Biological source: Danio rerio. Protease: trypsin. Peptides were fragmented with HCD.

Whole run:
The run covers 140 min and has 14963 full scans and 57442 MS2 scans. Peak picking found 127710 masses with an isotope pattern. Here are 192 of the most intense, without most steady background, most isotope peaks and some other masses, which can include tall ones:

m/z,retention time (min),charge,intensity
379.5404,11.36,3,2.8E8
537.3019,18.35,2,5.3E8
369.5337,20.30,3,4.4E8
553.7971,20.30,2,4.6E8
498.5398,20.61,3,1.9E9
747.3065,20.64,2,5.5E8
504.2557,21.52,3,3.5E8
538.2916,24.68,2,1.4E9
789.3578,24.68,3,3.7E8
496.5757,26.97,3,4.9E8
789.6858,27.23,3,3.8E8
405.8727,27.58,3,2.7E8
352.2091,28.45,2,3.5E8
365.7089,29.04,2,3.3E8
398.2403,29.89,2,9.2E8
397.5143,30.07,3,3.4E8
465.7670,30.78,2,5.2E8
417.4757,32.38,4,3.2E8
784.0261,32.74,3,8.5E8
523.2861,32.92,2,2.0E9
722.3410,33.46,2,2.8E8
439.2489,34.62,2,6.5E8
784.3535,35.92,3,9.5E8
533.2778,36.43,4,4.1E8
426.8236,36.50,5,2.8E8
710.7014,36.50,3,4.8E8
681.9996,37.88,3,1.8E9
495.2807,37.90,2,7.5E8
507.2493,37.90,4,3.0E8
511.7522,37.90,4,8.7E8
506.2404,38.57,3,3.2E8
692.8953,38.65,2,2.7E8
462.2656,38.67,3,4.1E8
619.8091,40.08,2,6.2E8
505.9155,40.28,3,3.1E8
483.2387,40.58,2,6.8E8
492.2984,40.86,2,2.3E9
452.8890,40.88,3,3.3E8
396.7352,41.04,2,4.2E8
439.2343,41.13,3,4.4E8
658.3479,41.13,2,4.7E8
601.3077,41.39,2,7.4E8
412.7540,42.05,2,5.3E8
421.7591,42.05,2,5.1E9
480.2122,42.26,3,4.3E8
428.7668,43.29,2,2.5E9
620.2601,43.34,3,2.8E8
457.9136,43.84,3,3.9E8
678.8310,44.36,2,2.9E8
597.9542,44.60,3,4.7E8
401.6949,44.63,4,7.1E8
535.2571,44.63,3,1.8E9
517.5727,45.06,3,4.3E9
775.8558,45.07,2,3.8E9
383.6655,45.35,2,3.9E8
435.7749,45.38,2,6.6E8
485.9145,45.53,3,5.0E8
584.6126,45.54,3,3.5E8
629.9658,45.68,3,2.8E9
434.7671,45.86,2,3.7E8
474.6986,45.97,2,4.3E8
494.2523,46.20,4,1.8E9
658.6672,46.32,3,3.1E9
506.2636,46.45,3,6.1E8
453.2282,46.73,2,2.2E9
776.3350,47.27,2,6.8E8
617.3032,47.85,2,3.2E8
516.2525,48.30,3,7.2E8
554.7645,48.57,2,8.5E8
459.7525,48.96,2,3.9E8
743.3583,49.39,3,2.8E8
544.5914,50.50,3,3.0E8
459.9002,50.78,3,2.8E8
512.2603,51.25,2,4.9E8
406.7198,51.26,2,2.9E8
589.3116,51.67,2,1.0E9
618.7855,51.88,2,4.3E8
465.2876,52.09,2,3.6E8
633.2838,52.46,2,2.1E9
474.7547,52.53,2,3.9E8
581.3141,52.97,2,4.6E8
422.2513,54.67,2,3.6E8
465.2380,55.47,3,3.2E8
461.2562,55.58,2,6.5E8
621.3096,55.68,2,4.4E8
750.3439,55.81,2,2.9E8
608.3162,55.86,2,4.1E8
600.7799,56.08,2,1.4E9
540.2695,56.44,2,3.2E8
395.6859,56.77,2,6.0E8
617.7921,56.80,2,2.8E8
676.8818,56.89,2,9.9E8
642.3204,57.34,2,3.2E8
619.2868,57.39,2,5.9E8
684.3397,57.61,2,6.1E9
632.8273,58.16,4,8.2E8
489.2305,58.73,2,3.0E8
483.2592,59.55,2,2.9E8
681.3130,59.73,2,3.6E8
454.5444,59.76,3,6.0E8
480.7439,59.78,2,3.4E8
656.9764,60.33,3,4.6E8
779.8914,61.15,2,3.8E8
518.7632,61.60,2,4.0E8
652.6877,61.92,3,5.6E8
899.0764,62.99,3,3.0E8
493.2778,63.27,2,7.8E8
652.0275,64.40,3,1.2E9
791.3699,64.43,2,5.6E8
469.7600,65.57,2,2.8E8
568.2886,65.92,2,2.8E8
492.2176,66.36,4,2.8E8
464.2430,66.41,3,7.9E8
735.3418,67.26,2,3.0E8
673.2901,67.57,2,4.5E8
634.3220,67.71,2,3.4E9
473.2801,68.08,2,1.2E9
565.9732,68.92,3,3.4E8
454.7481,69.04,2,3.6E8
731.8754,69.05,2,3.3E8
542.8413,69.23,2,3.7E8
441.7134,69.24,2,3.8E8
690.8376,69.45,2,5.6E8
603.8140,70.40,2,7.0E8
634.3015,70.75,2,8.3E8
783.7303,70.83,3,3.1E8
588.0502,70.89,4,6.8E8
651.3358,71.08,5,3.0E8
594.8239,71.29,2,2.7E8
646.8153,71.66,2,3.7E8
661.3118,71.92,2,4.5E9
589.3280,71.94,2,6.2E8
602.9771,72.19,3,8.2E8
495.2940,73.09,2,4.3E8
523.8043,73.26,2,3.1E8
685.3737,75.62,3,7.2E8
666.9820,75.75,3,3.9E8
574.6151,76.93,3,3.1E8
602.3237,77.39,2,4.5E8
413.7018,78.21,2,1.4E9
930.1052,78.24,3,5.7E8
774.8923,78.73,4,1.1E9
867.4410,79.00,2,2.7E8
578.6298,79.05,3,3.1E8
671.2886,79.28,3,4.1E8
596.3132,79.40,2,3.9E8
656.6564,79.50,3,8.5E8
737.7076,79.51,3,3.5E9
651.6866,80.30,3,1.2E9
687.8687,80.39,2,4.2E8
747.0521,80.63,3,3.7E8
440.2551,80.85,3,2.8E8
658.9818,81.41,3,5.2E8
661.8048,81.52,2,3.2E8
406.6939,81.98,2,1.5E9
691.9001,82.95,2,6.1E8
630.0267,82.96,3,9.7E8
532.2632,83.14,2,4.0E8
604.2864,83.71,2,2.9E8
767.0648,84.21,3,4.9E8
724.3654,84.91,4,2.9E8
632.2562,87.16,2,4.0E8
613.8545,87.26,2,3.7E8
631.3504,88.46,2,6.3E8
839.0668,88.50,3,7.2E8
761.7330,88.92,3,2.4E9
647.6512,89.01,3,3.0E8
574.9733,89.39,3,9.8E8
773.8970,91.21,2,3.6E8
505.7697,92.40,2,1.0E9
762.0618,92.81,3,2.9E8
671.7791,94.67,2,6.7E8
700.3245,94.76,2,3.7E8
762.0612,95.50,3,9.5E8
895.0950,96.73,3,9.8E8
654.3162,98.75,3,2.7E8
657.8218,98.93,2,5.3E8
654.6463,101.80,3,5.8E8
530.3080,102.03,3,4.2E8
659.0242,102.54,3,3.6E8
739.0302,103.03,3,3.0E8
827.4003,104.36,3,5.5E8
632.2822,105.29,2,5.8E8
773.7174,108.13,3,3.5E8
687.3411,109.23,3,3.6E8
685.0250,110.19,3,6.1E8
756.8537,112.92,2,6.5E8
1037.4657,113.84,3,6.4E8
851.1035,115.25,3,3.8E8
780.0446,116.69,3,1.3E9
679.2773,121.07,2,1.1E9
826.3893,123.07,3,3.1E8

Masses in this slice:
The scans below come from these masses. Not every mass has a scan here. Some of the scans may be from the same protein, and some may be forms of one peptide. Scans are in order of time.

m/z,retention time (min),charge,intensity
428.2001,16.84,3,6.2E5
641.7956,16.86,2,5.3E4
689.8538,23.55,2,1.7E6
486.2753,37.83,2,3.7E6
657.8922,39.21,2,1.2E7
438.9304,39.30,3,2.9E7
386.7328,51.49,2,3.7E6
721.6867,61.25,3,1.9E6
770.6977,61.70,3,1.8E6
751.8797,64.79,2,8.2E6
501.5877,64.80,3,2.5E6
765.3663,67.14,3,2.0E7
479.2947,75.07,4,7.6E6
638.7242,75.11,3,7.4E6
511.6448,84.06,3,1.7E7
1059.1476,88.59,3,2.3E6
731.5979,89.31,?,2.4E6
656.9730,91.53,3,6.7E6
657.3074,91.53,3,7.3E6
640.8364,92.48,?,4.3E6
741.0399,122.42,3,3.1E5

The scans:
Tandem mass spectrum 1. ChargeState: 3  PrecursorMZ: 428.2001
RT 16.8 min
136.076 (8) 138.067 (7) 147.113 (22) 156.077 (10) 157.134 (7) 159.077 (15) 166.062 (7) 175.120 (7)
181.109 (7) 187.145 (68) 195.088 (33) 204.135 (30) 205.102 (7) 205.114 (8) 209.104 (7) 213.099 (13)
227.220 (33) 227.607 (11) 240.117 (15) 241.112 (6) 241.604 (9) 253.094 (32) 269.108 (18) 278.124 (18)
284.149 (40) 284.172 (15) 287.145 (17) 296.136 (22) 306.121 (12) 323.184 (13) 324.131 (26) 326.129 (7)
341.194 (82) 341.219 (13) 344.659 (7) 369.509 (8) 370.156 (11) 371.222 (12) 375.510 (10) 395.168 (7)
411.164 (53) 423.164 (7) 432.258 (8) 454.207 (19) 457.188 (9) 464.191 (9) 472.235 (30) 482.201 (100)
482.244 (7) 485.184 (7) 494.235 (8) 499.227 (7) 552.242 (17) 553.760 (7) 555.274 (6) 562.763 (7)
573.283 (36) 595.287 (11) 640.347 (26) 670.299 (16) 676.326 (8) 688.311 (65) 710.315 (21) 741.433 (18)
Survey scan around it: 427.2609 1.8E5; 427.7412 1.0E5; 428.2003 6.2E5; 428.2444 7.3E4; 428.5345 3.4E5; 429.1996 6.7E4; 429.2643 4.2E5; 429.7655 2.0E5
Possible identities:
* SAHDAIDTMHGK	almost certain, 99%
From: RNA-binding motif protein 45 (rbm45, B0S522)
Peak assignments: 147.113 [y1] | 159.077 [b2] | 181.109 [int(AH-CO)] | 195.088 [int(HG)] | 204.135 [y2] | 209.104 [int(AH)] | 241.112 [int(MH-CO)] | 241.604 [b5^2] | 253.094 [int(HD)] | 269.108 [int(MH)] | 278.124 [b3-H2O] | 287.145 [y5^2] | 296.136 [b3] | 323.184 [y3-H2O] | 324.131 [int(AHD)] | 326.129 [int(MHG)] | 341.194 [y3] | 344.659 [y6^2] | 370.156 [int(TMH)] | 375.510 [y10^3] | 395.168 [int(AHDA)] | 411.164 [b4] | 454.207 [a5] | 464.191 [b5-H2O] | 472.235 [y4] | 482.201 [b5] | 485.184 [int(DTMH)] | 494.235 [y9^2] | 553.760 [y10-H2O^2] | 555.274 [y5-H2O] | 562.763 [y10^2] | 573.283 [y5] | 595.287 [b6] | 670.299 [y6-H2O] | 688.311 [y6] | 710.315 [b7]

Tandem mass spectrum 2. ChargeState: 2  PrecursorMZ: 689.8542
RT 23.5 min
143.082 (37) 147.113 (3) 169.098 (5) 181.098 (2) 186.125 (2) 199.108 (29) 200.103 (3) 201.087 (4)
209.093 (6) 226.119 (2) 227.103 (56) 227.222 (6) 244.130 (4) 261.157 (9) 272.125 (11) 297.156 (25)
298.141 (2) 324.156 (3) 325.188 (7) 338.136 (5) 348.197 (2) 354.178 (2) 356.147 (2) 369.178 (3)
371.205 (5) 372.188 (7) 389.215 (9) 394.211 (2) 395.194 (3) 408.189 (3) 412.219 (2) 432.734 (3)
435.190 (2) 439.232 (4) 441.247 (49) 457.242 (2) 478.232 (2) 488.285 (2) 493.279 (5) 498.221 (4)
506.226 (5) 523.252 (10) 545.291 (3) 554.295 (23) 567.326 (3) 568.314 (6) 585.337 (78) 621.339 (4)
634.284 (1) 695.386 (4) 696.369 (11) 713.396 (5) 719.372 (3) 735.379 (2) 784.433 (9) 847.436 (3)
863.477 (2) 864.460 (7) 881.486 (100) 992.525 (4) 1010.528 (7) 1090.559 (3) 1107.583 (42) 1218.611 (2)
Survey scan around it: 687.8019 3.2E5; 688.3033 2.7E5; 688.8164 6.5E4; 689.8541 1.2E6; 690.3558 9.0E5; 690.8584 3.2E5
Possible identities:
* AAEPEPAQPVQNK	almost certain, 99%
From: Eukaryotic translation initiation factor 3 subunit G (eif3g, Q6DRC4)
Peak assignments: 143.082 [b2] | 147.113 [y1] | 169.098 [int(PA)] | 199.108 [int(EP-CO)] | 200.103 [int(AQ)] | 201.087 [int(AE)] | 209.093 [int(EP-H2O)] | 226.119 [int(QP)] | 227.103 [int(EP)] | 244.130 [a3] | 261.157 [y2] | 272.125 [b3] | 297.156 [int(PAQ)] | 298.141 [int(AEP)] | 324.156 [int(PEP)] | 325.188 [int(QPV)] | 338.136 [int(EPE-H2O)] | 356.147 [int(EPE)] | 369.178 [b4] | 371.205 [y3-H2O] | 372.188 [y3-NH3] | 389.215 [y3] | 394.211 [int(PAQP)] | 395.194 [int(PEPA)] | 432.734 [y8-NH3^2] | 439.232 [int(PVQN)] | 441.247 [y8^2] | 488.285 [y4] | 493.279 [int(PAQPV)] | 498.221 [b5] | 523.252 [int(PEPAQ)] | 545.291 [y10-H2O^2] | 554.295 [y10^2] | 568.314 [y5-NH3] | 585.337 [y5] | 621.339 [int(PAQPVQ)] | 696.369 [y6-NH3] | 713.396 [y6] | 784.433 [y7] | 864.460 [y8-NH3] | 881.486 [y8] | 992.525 [y9-H2O] | 1010.528 [y9] | 1090.559 [y10-NH3] | 1107.583 [y10] | 1218.611 [y11-H2O]

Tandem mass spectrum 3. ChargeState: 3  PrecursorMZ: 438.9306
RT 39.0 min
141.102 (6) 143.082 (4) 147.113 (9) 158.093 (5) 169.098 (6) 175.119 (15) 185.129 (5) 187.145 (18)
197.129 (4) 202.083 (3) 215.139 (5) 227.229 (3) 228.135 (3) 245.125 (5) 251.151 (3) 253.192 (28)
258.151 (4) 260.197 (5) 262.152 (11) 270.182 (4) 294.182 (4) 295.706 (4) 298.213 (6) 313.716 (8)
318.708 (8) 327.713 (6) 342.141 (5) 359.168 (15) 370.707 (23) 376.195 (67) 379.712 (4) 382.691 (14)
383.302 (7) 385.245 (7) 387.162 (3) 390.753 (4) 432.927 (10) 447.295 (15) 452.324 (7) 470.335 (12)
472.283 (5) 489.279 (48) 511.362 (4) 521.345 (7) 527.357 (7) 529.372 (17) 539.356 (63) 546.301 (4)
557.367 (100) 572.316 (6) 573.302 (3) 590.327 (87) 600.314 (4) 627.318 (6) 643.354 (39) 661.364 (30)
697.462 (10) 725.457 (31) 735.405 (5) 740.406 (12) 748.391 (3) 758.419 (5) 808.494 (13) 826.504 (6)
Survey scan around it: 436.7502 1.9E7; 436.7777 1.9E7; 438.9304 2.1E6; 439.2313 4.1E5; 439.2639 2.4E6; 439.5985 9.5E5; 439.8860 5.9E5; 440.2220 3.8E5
Possible identities:
* LGKIIAETLNSR	more likely than not, 65%
* LGKIIEATLNSR	less likely, 25%
From: Coagulation factor IXb isoform X1 (f9b, A0AC58GKK6), if the peptide is right
Peak assignments for the first candidate: 141.102 [b3-H2O^2] | 158.093 [y1-NH3] | 175.119 [y1] | 245.125 [y2-NH3] | 262.152 [y2] | 298.213 [int(IIA)] | 359.168 [y3-NH3] | 376.195 [y3] | 432.927 [parent-H2O^3] | 489.279 [y4] | 572.316 [y5-H2O] | 573.302 [y5-NH3] | 590.327 [y5] | 697.462 [a7] | 725.457 [b7] | 808.494 [b8-H2O] | 826.504 [b8]

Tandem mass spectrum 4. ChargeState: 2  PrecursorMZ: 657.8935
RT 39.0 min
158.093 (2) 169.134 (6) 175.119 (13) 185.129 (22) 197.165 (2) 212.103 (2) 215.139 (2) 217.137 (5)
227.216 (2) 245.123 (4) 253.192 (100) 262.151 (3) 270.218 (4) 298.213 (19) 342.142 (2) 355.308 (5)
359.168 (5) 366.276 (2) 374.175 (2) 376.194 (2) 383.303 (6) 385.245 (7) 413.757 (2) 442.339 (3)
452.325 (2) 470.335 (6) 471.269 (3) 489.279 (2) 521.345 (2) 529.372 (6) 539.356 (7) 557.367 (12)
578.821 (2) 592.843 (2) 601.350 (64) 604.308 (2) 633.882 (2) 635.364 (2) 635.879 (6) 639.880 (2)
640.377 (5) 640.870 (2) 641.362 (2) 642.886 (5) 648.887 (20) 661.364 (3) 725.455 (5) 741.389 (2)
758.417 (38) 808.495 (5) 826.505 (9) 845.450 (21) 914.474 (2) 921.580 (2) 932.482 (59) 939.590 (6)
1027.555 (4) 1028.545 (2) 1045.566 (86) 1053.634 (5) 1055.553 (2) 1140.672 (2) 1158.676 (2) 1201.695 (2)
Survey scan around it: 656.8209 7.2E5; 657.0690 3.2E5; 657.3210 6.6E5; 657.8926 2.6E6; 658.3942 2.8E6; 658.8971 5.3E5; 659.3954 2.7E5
Possible identities:
* LGKIIAETLNSR	highly likely, 95%
From: Coagulation factor IXb isoform X1 (f9b, A0AC58GKK6)
Peak assignments: 158.093 [y1-NH3] | 175.119 [y1] | 245.123 [y2-NH3] | 262.151 [y2] | 298.213 [int(IIA)] | 359.168 [y3-NH3] | 376.194 [y3] | 413.757 [b8^2] | 471.269 [y4-H2O] | 489.279 [y4] | 592.843 [y11-NH3^2] | 601.350 [y11^2] | 648.887 [parent-H2O^2] | 725.455 [b7] | 808.495 [b8-H2O] | 826.505 [b8] | 921.580 [b9-H2O] | 939.590 [b9] | 1053.634 [b10] | 1140.672 [b11] | 1201.695 [y11]

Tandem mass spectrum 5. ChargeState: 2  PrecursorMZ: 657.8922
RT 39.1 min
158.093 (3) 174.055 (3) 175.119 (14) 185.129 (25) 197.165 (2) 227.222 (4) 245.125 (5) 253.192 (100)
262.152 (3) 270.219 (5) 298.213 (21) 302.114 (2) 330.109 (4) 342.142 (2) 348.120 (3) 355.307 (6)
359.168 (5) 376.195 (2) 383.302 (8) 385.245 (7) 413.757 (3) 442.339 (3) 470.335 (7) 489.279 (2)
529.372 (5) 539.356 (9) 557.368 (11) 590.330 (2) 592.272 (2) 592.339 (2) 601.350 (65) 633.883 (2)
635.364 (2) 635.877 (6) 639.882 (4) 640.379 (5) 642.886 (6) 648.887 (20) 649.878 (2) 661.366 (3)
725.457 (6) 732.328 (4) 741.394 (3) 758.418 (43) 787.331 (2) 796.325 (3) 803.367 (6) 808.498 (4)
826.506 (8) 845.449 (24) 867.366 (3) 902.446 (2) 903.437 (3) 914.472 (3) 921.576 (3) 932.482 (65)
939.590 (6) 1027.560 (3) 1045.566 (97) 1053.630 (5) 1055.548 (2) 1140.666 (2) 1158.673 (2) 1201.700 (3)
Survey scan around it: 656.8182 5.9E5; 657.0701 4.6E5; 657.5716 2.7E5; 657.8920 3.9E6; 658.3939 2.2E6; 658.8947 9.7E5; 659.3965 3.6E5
Same precursor as scan 4 and at about the same time. The peaks in common include scan 4's b10, b11, y1, y2, y3, y4, y11 and y11^2.
Possible identities:
* LGKIIAETLNSR	almost certain, 98%
From: Coagulation factor IXb isoform X1 (f9b, A0AC58GKK6)
Peak assignments: 158.093 [y1-NH3] | 175.119 [y1] | 245.125 [y2-NH3] | 262.152 [y2] | 298.213 [int(IIA)] | 359.168 [y3-NH3] | 376.195 [y3] | 413.757 [b8^2] | 489.279 [y4] | 590.330 [y5] | 592.339 [y11-H2O^2] | 601.350 [y11^2] | 648.887 [parent-H2O^2] | 725.457 [b7] | 808.498 [b8-H2O] | 826.506 [b8] | 921.576 [b9-H2O] | 939.590 [b9] | 1053.630 [b10] | 1140.666 [b11] | 1201.700 [y11]

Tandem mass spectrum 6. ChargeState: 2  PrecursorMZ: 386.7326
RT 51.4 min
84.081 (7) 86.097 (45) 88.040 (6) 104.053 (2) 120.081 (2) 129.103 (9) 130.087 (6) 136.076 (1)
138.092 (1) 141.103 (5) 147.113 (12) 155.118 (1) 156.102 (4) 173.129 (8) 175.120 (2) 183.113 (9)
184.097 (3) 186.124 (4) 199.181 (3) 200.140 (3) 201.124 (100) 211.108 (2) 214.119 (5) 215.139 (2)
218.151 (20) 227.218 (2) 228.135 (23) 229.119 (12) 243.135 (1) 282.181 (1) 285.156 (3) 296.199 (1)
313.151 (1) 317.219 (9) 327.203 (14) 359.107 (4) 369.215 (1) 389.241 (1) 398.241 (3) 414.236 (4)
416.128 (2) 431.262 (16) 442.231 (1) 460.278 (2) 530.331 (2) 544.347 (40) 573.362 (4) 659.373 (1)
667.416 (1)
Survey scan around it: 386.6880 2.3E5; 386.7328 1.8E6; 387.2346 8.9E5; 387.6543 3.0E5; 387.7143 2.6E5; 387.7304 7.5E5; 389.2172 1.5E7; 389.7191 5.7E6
Possible identities:
* DLLNVAK	almost certain, 99%
From: rRNA 2'-O-methyltransferase fibrillarin (fbl, Q7ZTZ4)
Peak assignments: 84.081 [imm K-NH3] | 86.097 [imm L/I] | 88.040 [a1] | 129.103 [y1-H2O] | 130.087 [y1-NH3] | 147.113 [y1] | 186.124 [int(NV-CO)] | 200.140 [y2-H2O] | 201.124 [a2] | 211.108 [b2-H2O] | 214.119 [int(NV)] | 218.151 [y2] | 228.135 [int(LN)] | 229.119 [b2] | 285.156 [int(NVA)] | 317.219 [y3] | 327.203 [int(LNV)] | 398.241 [int(LNVA)] | 414.236 [y4-NH3] | 431.262 [y4] | 544.347 [y5]

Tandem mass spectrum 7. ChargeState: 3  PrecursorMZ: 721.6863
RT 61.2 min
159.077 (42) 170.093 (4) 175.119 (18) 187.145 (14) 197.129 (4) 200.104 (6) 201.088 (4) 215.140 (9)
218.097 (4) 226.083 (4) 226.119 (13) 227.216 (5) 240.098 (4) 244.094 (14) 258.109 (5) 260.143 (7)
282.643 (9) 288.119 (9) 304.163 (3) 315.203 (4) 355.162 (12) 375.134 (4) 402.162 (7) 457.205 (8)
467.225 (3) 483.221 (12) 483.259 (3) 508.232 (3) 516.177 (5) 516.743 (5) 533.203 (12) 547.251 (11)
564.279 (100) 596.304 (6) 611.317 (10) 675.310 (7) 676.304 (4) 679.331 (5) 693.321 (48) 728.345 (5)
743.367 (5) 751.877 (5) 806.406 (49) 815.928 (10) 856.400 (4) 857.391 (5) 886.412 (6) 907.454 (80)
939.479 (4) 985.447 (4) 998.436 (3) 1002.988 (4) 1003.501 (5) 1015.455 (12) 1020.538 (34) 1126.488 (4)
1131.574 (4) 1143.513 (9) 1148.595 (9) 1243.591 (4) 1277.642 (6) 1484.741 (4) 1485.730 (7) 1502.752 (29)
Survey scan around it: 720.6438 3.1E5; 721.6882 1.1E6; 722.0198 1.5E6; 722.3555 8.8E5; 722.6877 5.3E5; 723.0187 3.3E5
Possible identities:
* SAENMKPQEQLTLEPYER	almost certain, 99%
From: rRNA 2'-O-methyltransferase fibrillarin (fbl, Q7ZTZ4)
Peak assignments: 159.077 [b2] | 175.119 [y1] | 187.145 [int(LT-CO)] | 197.129 [int(LT-H2O)] | 201.088 [int(AE)] | 215.140 [int(LT)] | 226.083 [int(EN-H2O)] | 226.119 [int(PQ)] | 240.098 [int(QE-H2O)] | 244.094 [int(EN)] | 258.109 [int(QE)] | 260.143 [int(MK)] | 282.643 [y4^2] | 288.119 [b3] | 304.163 [y2] | 355.162 [int(PQE)] | 375.134 [int(ENM)] | 402.162 [b4] | 467.225 [y3] | 483.221 [int(PQEQ)] | 483.259 [int(KPQE)] | 508.232 [b9^2] | 516.177 [b5-NH3] | 533.203 [b5] | 547.251 [y4-NH3] | 564.279 [y4] | 596.304 [int(PQEQL)] | 675.310 [y5-H2O] | 679.331 [b12^2] | 693.321 [y5] | 743.367 [y12-NH3^2] | 751.877 [y12^2] | 806.406 [y6] | 815.928 [y13^2] | 886.412 [b8] | 907.454 [y7] | 998.436 [b9-NH3] | 1002.988 [y16^2] | 1015.455 [b9] | 1020.538 [y8] | 1126.488 [b10-NH3] | 1131.574 [y9-NH3] | 1143.513 [b10] | 1148.595 [y9] | 1277.642 [y10] | 1484.741 [y12-H2O] | 1485.730 [y12-NH3] | 1502.752 [y12]

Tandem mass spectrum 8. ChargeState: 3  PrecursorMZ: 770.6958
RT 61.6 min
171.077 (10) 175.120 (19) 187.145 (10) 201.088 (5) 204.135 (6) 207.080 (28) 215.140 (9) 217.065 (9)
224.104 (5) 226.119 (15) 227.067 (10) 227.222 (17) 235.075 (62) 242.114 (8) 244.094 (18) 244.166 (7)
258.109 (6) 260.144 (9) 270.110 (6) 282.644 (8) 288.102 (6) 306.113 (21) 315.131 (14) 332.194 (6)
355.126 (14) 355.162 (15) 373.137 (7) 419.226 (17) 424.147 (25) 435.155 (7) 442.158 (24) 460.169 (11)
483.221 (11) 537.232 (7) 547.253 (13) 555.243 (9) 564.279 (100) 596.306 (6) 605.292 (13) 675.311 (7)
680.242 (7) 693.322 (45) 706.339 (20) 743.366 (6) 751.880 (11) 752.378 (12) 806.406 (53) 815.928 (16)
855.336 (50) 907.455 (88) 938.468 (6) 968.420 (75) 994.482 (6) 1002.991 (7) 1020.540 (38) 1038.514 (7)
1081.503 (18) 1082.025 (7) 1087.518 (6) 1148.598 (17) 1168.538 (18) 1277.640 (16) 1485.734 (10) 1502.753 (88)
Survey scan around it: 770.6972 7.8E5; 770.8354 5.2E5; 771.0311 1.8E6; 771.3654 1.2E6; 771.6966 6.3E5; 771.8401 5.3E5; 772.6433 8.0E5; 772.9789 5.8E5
Compared with scan 7, the neutral mass is about 147.03 Da heavier. The peaks in common include scan 7's y7, y8, y9, y10, y12, y12^2, y13^2 and y16^2. Moved by the same mass: scan 7's b2 to 306.113 (b3 here), b3 to 435.155 (b4 here), b5 to 680.242 (b6 here).
Possible identities:
* M[Oxidation]SAENMKPQEQLTLEPYER	almost certain, 99%
From: rRNA 2'-O-methyltransferase fibrillarin (fbl, Q7ZTZ4)
Peak assignments: 171.077 [b2-CH4SO] | 175.120 [y1] | 187.145 [int(LT-CO)] | 201.088 [int(AE)] | 207.080 [a2] | 215.140 [int(LT)] | 217.065 [b2-H2O] | 226.119 [int(PQ)] | 235.075 [b2] | 242.114 [b3-CH4SO] | 244.094 [int(EN)] | 258.109 [int(QE)] | 260.144 [int(MK)] | 282.644 [y4^2] | 288.102 [b3-H2O] | 306.113 [b3] | 315.131 [int(AEN)] | 355.162 [int(PQE)] | 435.155 [b4] | 483.221 [int(PQEQ)] | 547.253 [y4-NH3] | 564.279 [y4] | 596.306 [int(PQEQL)] | 675.311 [y5-H2O] | 680.242 [b6] | 693.322 [y5] | 743.366 [y12-NH3^2] | 751.880 [y12^2] | 752.378 [y12^2 13C] | 806.406 [y6] | 815.928 [y13^2] | 907.455 [y7] | 938.468 [y15^2] | 994.482 [y16-NH3^2] | 1002.991 [y16^2] | 1020.540 [y8] | 1038.514 [y17^2] | 1082.025 [y18^2] | 1148.598 [y9] | 1277.640 [y10] | 1485.734 [y12-NH3] | 1502.753 [y12]

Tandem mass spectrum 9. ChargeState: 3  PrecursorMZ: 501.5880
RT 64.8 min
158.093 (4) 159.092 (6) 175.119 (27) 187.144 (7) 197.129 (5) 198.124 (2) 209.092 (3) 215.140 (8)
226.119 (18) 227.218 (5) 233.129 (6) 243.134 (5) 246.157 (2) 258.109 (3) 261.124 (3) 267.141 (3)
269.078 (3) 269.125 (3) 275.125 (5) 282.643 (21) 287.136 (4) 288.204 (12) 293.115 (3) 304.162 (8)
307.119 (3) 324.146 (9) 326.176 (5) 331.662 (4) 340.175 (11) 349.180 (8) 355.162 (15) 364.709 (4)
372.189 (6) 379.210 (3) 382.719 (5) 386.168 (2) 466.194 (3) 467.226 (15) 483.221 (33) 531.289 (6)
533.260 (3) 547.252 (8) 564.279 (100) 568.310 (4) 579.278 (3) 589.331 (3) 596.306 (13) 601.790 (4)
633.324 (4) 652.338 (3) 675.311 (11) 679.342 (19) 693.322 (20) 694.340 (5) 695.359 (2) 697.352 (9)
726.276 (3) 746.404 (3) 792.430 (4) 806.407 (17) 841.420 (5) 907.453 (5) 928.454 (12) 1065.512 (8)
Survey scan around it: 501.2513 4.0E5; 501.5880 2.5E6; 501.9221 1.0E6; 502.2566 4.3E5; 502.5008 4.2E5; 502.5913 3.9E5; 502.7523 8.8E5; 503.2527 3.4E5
Relative to scan 7, this peptide measures about 660.29 Da lighter. Shared peaks include that scan's y1, y2, y3, y4, y4^2, y5, y6 and y7. Moved by the same mass: that scan's b8 to 226.119 (b2 here), b9 to 355.162 (b3 here), b10 to 483.221 (b4 here).
Possible identities:
* PQEQLTLEPYER	almost certain, 99%
From: rRNA 2'-O-methyltransferase fibrillarin (fbl, Q7ZTZ4)
Peak assignments: 158.093 [y1-NH3] | 175.119 [y1] | 187.144 [int(LT-CO)] | 197.129 [int(LT-H2O)] | 198.124 [a2] | 209.092 [b2-NH3] | 215.140 [int(LT)] | 226.119 [b2] | 233.129 [int(PY-CO)] | 243.134 [int(LE)] | 258.109 [int(QE)] | 261.124 [int(PY)] | 282.643 [y4^2] | 287.136 [y2-NH3] | 293.115 [int(YE)] | 304.162 [y2] | 355.162 [b3] | 386.168 [int(QEQ)] | 466.194 [b4-NH3] | 467.226 [y3] | 483.221 [b4] | 547.252 [y4-NH3] | 564.279 [y4] | 568.310 [a5] | 579.278 [b5-NH3] | 596.306 [b5] | 675.311 [y5-H2O] | 679.342 [b6-H2O] | 693.322 [y5] | 697.352 [b6] | 792.430 [b7-H2O] | 806.407 [y6] | 907.453 [y7]

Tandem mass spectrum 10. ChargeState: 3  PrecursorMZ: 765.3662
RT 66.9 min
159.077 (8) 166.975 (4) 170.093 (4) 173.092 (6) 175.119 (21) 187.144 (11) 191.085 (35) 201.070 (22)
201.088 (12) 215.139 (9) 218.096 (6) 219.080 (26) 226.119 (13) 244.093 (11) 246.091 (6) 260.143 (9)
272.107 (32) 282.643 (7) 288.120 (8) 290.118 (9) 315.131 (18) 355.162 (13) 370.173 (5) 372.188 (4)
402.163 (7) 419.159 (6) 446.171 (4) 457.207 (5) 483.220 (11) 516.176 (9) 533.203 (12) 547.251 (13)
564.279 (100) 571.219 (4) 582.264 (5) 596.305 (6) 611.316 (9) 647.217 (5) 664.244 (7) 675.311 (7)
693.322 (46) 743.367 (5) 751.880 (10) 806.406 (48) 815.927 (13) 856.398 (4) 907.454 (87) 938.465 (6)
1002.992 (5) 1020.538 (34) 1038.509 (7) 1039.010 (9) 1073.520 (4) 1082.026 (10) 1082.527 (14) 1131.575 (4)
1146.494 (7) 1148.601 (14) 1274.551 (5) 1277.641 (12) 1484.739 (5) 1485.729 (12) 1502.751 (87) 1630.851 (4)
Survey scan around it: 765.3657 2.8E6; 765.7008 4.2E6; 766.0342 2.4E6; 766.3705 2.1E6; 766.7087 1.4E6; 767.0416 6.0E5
Relative to scan 8, this peptide measures about 15.99 Da lighter. The peaks in common include that scan's y10, y12, y12^2, y13^2, y15^2, y16^2, y17^2 and y18^2. Shifted by that mass: that scan's b2 to 219.080, b3 to 290.118, b4 to 419.159, b6 to 664.244.
Possible identities:
* MSAENMKPQEQLTLEPYER	almost certain, 99%
From: rRNA 2'-O-methyltransferase fibrillarin (fbl, Q7ZTZ4)
Peak assignments: 159.077 [int(SA)] | 173.092 [int(AE-CO)] | 175.119 [y1] | 187.144 [int(LT-CO)] | 191.085 [a2] | 201.070 [b2-H2O] | 201.088 [int(AE)] | 215.139 [int(LT)] | 218.096 [int(NM-CO)] | 219.080 [b2] | 226.119 [int(PQ)] | 244.093 [int(EN)] | 246.091 [int(NM)] | 260.143 [int(MK)] | 272.107 [b3-H2O] | 282.643 [y4^2] | 288.120 [int(SAE)] | 290.118 [b3] | 315.131 [int(AEN)] | 355.162 [int(PQE)] | 402.163 [int(SAEN)] | 419.159 [b4] | 446.171 [int(AENM)] | 483.220 [int(PQEQ)] | 516.176 [b5-NH3] | 533.203 [b5] | 547.251 [y4-NH3] | 564.279 [y4] | 596.305 [int(PQEQL)] | 647.217 [b6-NH3] | 664.244 [b6] | 675.311 [y5-H2O] | 693.322 [y5] | 743.367 [y12-NH3^2] | 751.880 [y12^2] | 806.406 [y6] | 815.927 [y13^2] | 907.454 [y7] | 938.465 [y15^2] | 1002.992 [y16^2] | 1020.538 [y8] | 1038.509 [y17^2] | 1039.010 [y17^2 13C] | 1073.520 [y18-NH3^2] | 1082.026 [y18^2] | 1082.527 [y18^2 13C] | 1131.575 [y9-NH3] | 1146.494 [b10] | 1148.601 [y9] | 1274.551 [b11] | 1277.641 [y10] | 1484.739 [y12-H2O] | 1485.729 [y12-NH3] | 1502.751 [y12] | 1630.851 [y13]

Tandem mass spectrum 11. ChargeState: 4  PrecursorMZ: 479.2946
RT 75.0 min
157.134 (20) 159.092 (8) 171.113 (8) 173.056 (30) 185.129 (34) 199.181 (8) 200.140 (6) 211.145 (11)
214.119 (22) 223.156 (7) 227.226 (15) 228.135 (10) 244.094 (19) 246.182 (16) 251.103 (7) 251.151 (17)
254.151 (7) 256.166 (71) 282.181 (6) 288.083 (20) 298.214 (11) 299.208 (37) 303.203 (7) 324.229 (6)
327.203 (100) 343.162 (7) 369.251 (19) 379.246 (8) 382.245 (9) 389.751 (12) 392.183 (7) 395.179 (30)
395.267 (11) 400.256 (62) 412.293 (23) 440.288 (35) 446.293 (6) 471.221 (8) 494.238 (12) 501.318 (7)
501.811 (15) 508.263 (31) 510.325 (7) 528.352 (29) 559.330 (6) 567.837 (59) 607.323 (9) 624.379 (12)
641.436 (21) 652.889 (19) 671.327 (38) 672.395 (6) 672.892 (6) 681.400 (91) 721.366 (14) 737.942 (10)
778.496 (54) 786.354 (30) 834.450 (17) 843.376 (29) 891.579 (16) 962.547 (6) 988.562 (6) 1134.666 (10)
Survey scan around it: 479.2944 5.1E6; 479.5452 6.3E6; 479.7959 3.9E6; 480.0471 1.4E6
Possible identities:
* LAAAILGGIDQIHIKPGVK	almost certain, 99%
From: rRNA 2'-O-methyltransferase fibrillarin (fbl, Q7ZTZ4)
Peak assignments: 157.134 [a2] | 171.113 [int(LG)] | 185.129 [b2] | 214.119 [int(AAA)] | 223.156 [int(IH-CO)] | 228.135 [int(LGG)] | 244.094 [int(DQ)] | 246.182 [y2] | 251.151 [int(IH)] | 254.151 [int(PGV)] | 256.166 [b3] | 298.214 [int(AIL)] | 299.208 [a4] | 303.203 [y3] | 327.203 [b4] | 343.162 [int(GGID)] | 369.251 [int(AAIL)] | 379.246 [int(HIK)] | 382.245 [y4-H2O] | 389.751 [y7^2] | 400.256 [y4] | 412.293 [a5] | 440.288 [b5] | 446.293 [y8^2] | 494.238 [int(DQIH)] | 501.811 [y9-NH3^2] | 510.325 [y9^2] | 528.352 [y5] | 567.837 [y10^2] | 624.379 [y11^2] | 641.436 [y6] | 652.889 [y12^2] | 672.395 [y13-H2O^2] | 672.892 [y13-NH3^2] | 681.400 [y13^2] | 737.942 [y14^2] | 778.496 [y7] | 891.579 [y8] | 1134.666 [y10]

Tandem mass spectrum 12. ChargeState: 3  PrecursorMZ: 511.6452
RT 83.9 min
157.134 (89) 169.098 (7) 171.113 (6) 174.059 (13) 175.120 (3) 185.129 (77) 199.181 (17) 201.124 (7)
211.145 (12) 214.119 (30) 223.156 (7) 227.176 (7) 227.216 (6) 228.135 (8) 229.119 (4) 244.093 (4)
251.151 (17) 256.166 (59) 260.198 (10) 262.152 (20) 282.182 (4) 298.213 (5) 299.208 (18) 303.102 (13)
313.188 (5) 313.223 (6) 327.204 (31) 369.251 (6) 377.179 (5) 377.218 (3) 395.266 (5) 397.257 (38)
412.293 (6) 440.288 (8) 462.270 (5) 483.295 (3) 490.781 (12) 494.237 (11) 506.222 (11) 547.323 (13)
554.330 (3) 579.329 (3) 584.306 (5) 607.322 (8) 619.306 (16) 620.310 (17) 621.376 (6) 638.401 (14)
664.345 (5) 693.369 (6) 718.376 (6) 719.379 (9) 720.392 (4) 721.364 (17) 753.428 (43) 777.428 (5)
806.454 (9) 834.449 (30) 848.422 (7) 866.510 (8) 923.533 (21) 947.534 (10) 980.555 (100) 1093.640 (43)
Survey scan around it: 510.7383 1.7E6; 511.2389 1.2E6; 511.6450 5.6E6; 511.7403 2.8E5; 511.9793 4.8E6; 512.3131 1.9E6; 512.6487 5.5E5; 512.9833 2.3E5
Against scan 11, this peptide measures about 381.24 Da lighter. Shared peaks include that scan's b2, b3, b4 and b5. Moved by the same mass, divided by the ion's charge: scan 11's y6 to 260.198 (y2 here), y7 to 397.257 (y3 here), y10 to 753.428 (y6 here), y10^2 to 377.218 (y6^2 here), y12^2 to 462.270 (y8^2 here).
Possible identities:
* LAAAILGGIDQIHIK	almost certain, 99%
From: rRNA 2'-O-methyltransferase fibrillarin (fbl, Q7ZTZ4)
Peak assignments: 157.134 [a2] | 171.113 [int(LG)] | 185.129 [b2] | 199.181 [int(IL-CO)] | 201.124 [int(ID-CO)] | 214.119 [int(AAA)] | 223.156 [int(IH-CO)] | 227.176 [int(IL)] | 228.135 [int(LGG)] | 229.119 [int(ID)] | 244.093 [int(DQ)] | 251.151 [int(IH)] | 256.166 [b3] | 260.198 [y2] | 298.213 [int(AIL)] | 299.208 [a4] | 327.204 [b4] | 369.251 [int(AAIL)] | 377.218 [y6^2] | 397.257 [y3] | 412.293 [a5] | 440.288 [b5] | 462.270 [y8^2] | 490.781 [y9^2] | 494.237 [int(DQIH)] | 547.323 [y10^2] | 621.376 [y5-NH3] | 638.401 [y5] | 753.428 [y6] | 866.510 [y7] | 923.533 [y8] | 980.555 [y9] | 1093.640 [y10]

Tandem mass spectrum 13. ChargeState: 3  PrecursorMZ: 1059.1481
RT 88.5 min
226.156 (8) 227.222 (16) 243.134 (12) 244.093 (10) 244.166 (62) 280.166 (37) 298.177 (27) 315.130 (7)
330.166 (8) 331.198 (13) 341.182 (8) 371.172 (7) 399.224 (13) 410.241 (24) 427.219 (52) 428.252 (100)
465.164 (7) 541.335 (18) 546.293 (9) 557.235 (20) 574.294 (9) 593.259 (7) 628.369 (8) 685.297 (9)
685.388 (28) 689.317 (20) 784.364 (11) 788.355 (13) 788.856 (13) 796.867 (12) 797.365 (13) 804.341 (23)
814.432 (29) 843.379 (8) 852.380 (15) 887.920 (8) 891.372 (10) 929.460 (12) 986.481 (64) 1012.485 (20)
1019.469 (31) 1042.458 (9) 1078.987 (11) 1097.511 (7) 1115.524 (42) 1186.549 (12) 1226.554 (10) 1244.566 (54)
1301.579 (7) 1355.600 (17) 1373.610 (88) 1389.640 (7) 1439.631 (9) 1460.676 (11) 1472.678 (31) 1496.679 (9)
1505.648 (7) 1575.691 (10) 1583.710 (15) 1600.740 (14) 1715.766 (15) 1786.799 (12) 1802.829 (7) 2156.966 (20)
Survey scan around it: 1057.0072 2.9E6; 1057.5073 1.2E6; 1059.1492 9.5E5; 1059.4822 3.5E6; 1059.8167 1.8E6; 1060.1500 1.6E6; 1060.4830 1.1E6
Possible identities:
* PSIEFDDSKPSWADQVEEEGDEGSLPSPK	almost certain, 99%
From: Eukaryotic translation initiation factor 3 subunit G (eif3g, Q6DRC4)
Peak assignments: 226.156 [y2-H2O] | 243.134 [int(IE)] | 244.093 [int(DQ)] | 244.166 [y2] | 280.166 [b3-H2O] | 298.177 [b3] | 315.130 [int(ADQ)] | 330.166 [int(SIE)] | 331.198 [y3] | 371.172 [int(PSW)] | 399.224 [a4] | 410.241 [y4-H2O] | 427.219 [b4] | 428.252 [y4] | 465.164 [int(FDDS)] | 541.335 [y5] | 546.293 [a5] | 557.235 [int(PSWAD)] | 574.294 [b5] | 628.369 [y6] | 685.297 [int(PSWADQ)] | 685.388 [y7] | 689.317 [b6] | 788.355 [b14^2] | 788.856 [b14^2 13C] | 804.341 [b7] | 814.432 [y8] | 843.379 [b15-H2O^2] | 852.380 [b15^2] | 891.372 [b8] | 929.460 [y9] | 986.481 [y10] | 1019.469 [b9] | 1078.987 [y20^2] | 1097.511 [y11-H2O] | 1115.524 [y11] | 1186.549 [y22^2] | 1226.554 [y12-H2O] | 1244.566 [y12] | 1301.579 [y24^2] | 1355.600 [y13-H2O] | 1373.610 [y13] | 1389.640 [b12] | 1439.631 [y26^2] | 1460.676 [b13] | 1472.678 [y14] | 1575.691 [b14] | 1583.710 [y15-NH3] | 1600.740 [y15] | 1715.766 [y16] | 1786.799 [y17] | 1802.829 [b16] | 2156.966 [y20]

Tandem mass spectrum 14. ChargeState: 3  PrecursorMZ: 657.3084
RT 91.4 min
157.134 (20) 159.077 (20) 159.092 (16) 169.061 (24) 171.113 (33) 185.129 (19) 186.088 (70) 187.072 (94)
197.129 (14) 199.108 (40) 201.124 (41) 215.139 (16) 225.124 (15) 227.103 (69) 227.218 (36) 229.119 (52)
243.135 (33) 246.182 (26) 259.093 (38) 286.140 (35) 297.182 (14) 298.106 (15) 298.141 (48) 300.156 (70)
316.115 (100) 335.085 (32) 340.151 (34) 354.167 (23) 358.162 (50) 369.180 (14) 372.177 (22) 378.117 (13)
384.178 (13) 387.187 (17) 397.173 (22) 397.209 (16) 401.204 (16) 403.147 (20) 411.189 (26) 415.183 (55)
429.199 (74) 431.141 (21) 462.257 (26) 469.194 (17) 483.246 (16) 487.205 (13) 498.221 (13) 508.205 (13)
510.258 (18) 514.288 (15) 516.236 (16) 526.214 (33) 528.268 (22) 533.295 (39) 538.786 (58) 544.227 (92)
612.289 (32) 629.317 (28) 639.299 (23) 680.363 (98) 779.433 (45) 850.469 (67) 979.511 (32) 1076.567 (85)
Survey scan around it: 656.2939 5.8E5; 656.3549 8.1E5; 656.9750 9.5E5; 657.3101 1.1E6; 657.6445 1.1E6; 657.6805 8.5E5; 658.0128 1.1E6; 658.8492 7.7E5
Possible identities:
* ANC[+45.9877]IDSTAAPEAVFASEVK at M+1	highly likely, 90%
From: rRNA 2'-O-methyltransferase fibrillarin (fbl, Q7ZTZ4)
Peak assignments: 169.061 [b2-NH3] | 186.088 [b2] | 246.182 [y2] | 298.141 [int(APE)] | 300.156 [int(EAV)] | 335.085 [b3] | 369.180 [int(AAPE)] | 378.117 [int(C[+45.9877]ID)] | 387.187 [int(ASEV)] | 397.209 [int(PEAV)] | 431.141 [b4-NH3] | 462.257 [y4] | 533.295 [y5] | 538.786 [y10^2] | 680.363 [y6] | 779.433 [y7] | 850.469 [y8] | 979.511 [y9] | 1076.567 [y10]

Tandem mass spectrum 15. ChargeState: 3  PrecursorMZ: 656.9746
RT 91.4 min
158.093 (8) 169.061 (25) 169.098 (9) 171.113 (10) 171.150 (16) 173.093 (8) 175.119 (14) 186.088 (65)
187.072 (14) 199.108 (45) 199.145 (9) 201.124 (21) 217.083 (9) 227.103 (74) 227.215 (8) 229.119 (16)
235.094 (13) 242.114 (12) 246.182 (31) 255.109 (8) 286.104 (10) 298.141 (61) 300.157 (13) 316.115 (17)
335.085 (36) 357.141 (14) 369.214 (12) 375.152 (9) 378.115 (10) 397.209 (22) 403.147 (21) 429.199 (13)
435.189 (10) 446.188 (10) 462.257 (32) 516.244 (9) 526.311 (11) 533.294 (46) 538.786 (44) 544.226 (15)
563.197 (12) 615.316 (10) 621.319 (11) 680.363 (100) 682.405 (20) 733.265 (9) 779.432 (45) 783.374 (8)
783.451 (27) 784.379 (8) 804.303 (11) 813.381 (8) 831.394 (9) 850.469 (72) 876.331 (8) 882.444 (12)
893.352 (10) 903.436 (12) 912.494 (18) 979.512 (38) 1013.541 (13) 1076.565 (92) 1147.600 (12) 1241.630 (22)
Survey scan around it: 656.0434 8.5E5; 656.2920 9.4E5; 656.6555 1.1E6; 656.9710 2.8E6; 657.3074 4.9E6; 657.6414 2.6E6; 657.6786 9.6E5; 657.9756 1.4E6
Possible identities:
* ANC[+45.9877]IDSTAAPEAVFASEVK	highly likely, 90%
From: rRNA 2'-O-methyltransferase fibrillarin (fbl, Q7ZTZ4)
Peak assignments: 158.093 [a2] | 169.061 [b2-NH3] | 169.098 [int(AP)] | 171.113 [int(AV)] | 173.093 [int(TA)] | 186.088 [b2] | 199.108 [int(PE-CO)] | 201.124 [int(ID-CO)] | 217.083 [int(SE)] | 227.103 [int(PE)] | 229.119 [int(ID)] | 246.182 [y2] | 298.141 [int(APE)] | 300.157 [int(EAV)] | 335.085 [b3] | 375.152 [int(DSTA)] | 378.115 [int(C[+45.9877]ID)] | 397.209 [int(PEAV)] | 435.189 [int(FASE)] | 462.257 [y4] | 533.294 [y5] | 538.786 [y10^2] | 563.197 [b5] | 615.316 [int(PEAVFA)] | 680.363 [y6] | 733.265 [b7-H2O] | 779.432 [y7] | 804.303 [b8-H2O] | 850.469 [y8] | 876.331 [b9-NH3] | 893.352 [b9] | 979.512 [y9] | 1076.565 [y10] | 1147.600 [y11]

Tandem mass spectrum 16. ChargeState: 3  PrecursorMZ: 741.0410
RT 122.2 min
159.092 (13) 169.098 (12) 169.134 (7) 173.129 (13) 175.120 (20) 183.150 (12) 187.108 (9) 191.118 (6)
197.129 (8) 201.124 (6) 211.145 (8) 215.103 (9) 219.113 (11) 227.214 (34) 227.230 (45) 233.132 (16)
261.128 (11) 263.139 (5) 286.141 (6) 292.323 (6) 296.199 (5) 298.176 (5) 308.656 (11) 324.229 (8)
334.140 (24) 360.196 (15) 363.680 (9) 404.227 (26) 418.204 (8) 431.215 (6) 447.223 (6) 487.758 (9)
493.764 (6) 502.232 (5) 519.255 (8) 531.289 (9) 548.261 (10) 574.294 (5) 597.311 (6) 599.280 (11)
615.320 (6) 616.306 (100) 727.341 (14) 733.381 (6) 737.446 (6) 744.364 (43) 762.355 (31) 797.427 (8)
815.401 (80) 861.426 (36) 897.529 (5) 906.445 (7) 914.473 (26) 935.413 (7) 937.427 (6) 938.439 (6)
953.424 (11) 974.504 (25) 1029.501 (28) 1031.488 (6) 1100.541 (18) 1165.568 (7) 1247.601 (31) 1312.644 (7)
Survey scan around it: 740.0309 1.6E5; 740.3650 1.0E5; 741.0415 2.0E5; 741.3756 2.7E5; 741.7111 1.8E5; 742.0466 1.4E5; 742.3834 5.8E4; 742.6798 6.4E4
Possible identities:
* M[Oxidation]LVGMVDVIFADVAQPDQTR	almost certain, 99%
From: rRNA 2'-O-methyltransferase fibrillarin (fbl, Q7ZTZ4)
Peak assignments: 175.120 [y1] | 187.108 [int(VD-CO)] | 191.118 [int(FA-CO)] | 197.129 [b2-CH4SO] | 215.103 [int(VD)] | 219.113 [int(FA)] | 233.132 [a2] | 261.128 [b2] | 286.141 [int(ADV)] | 296.199 [b3-CH4SO] | 308.656 [y5^2] | 334.140 [int(FAD)] | 360.196 [b3] | 363.680 [y6-H2O^2] | 404.227 [y3] | 447.223 [int(IFAD)] | 502.232 [y4-NH3] | 519.255 [y4] | 548.261 [b5] | 599.280 [y5-NH3] | 616.306 [y5] | 727.341 [y6-NH3] | 744.364 [y6] | 762.355 [b7] | 797.427 [b8-CH4SO] | 815.401 [y7] | 861.426 [b8] | 914.473 [y8] | 974.504 [b9] | 1029.501 [y9] | 1100.541 [y10] | 1247.601 [y11]

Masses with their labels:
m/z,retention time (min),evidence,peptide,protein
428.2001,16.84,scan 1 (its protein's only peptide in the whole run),SAHDAIDTMHGK,rbm45 (rests on one peptide)
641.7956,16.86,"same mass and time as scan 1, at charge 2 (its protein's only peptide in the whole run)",SAHDAIDTMHGK,rbm45 (rests on one peptide)
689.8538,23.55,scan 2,AAEPEPAQPVQNK,eif3g
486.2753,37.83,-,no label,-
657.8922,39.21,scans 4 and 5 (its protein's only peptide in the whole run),LGKIIAETLNSR,f9b (rests on one peptide)
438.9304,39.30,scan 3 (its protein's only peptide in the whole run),LGKIIAETLNSR (uncertain),"f9b, if the peptide is right (rests on one peptide)"
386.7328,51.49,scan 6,DLLNVAK,fbl
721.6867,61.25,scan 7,SAENMKPQEQLTLEPYER,fbl
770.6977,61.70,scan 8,M[Oxidation]SAENMKPQEQLTLEPYER,fbl
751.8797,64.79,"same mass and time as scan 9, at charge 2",PQEQLTLEPYER,fbl
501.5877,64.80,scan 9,PQEQLTLEPYER,fbl
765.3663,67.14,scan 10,MSAENMKPQEQLTLEPYER,fbl
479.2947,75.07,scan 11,LAAAILGGIDQIHIKPGVK,fbl
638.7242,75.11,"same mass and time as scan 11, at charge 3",LAAAILGGIDQIHIKPGVK,fbl
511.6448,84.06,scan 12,LAAAILGGIDQIHIK,fbl
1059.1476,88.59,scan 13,PSIEFDDSKPSWADQVEEEGDEGSLPSPK,eif3g
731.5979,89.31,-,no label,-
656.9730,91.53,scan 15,ANC[+45.9877]IDSTAAPEAVFASEVK,fbl
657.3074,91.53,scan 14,ANC[+45.9877]IDSTAAPEAVFASEVK at M+1,fbl
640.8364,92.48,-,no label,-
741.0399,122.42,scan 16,M[Oxidation]LVGMVDVIFADVAQPDQTR,fbl

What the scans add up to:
- Scans 2 and 13: 2 peptides of Eukaryotic translation initiation factor 3 subunit G (eif3g, Q6DRC4). These scans cover residues 2-30 and 170-182 of its 293 residues.
- Scans 6, 7, 8, 9, 10, 11, 12, 14, 15 and 16: 8 peptides of rRNA 2'-O-methyltransferase fibrillarin (fbl, Q7ZTZ4). These scans cover residues 140-158, 195-201, 221-240, 262-280 and 282-300 of its 317 residues.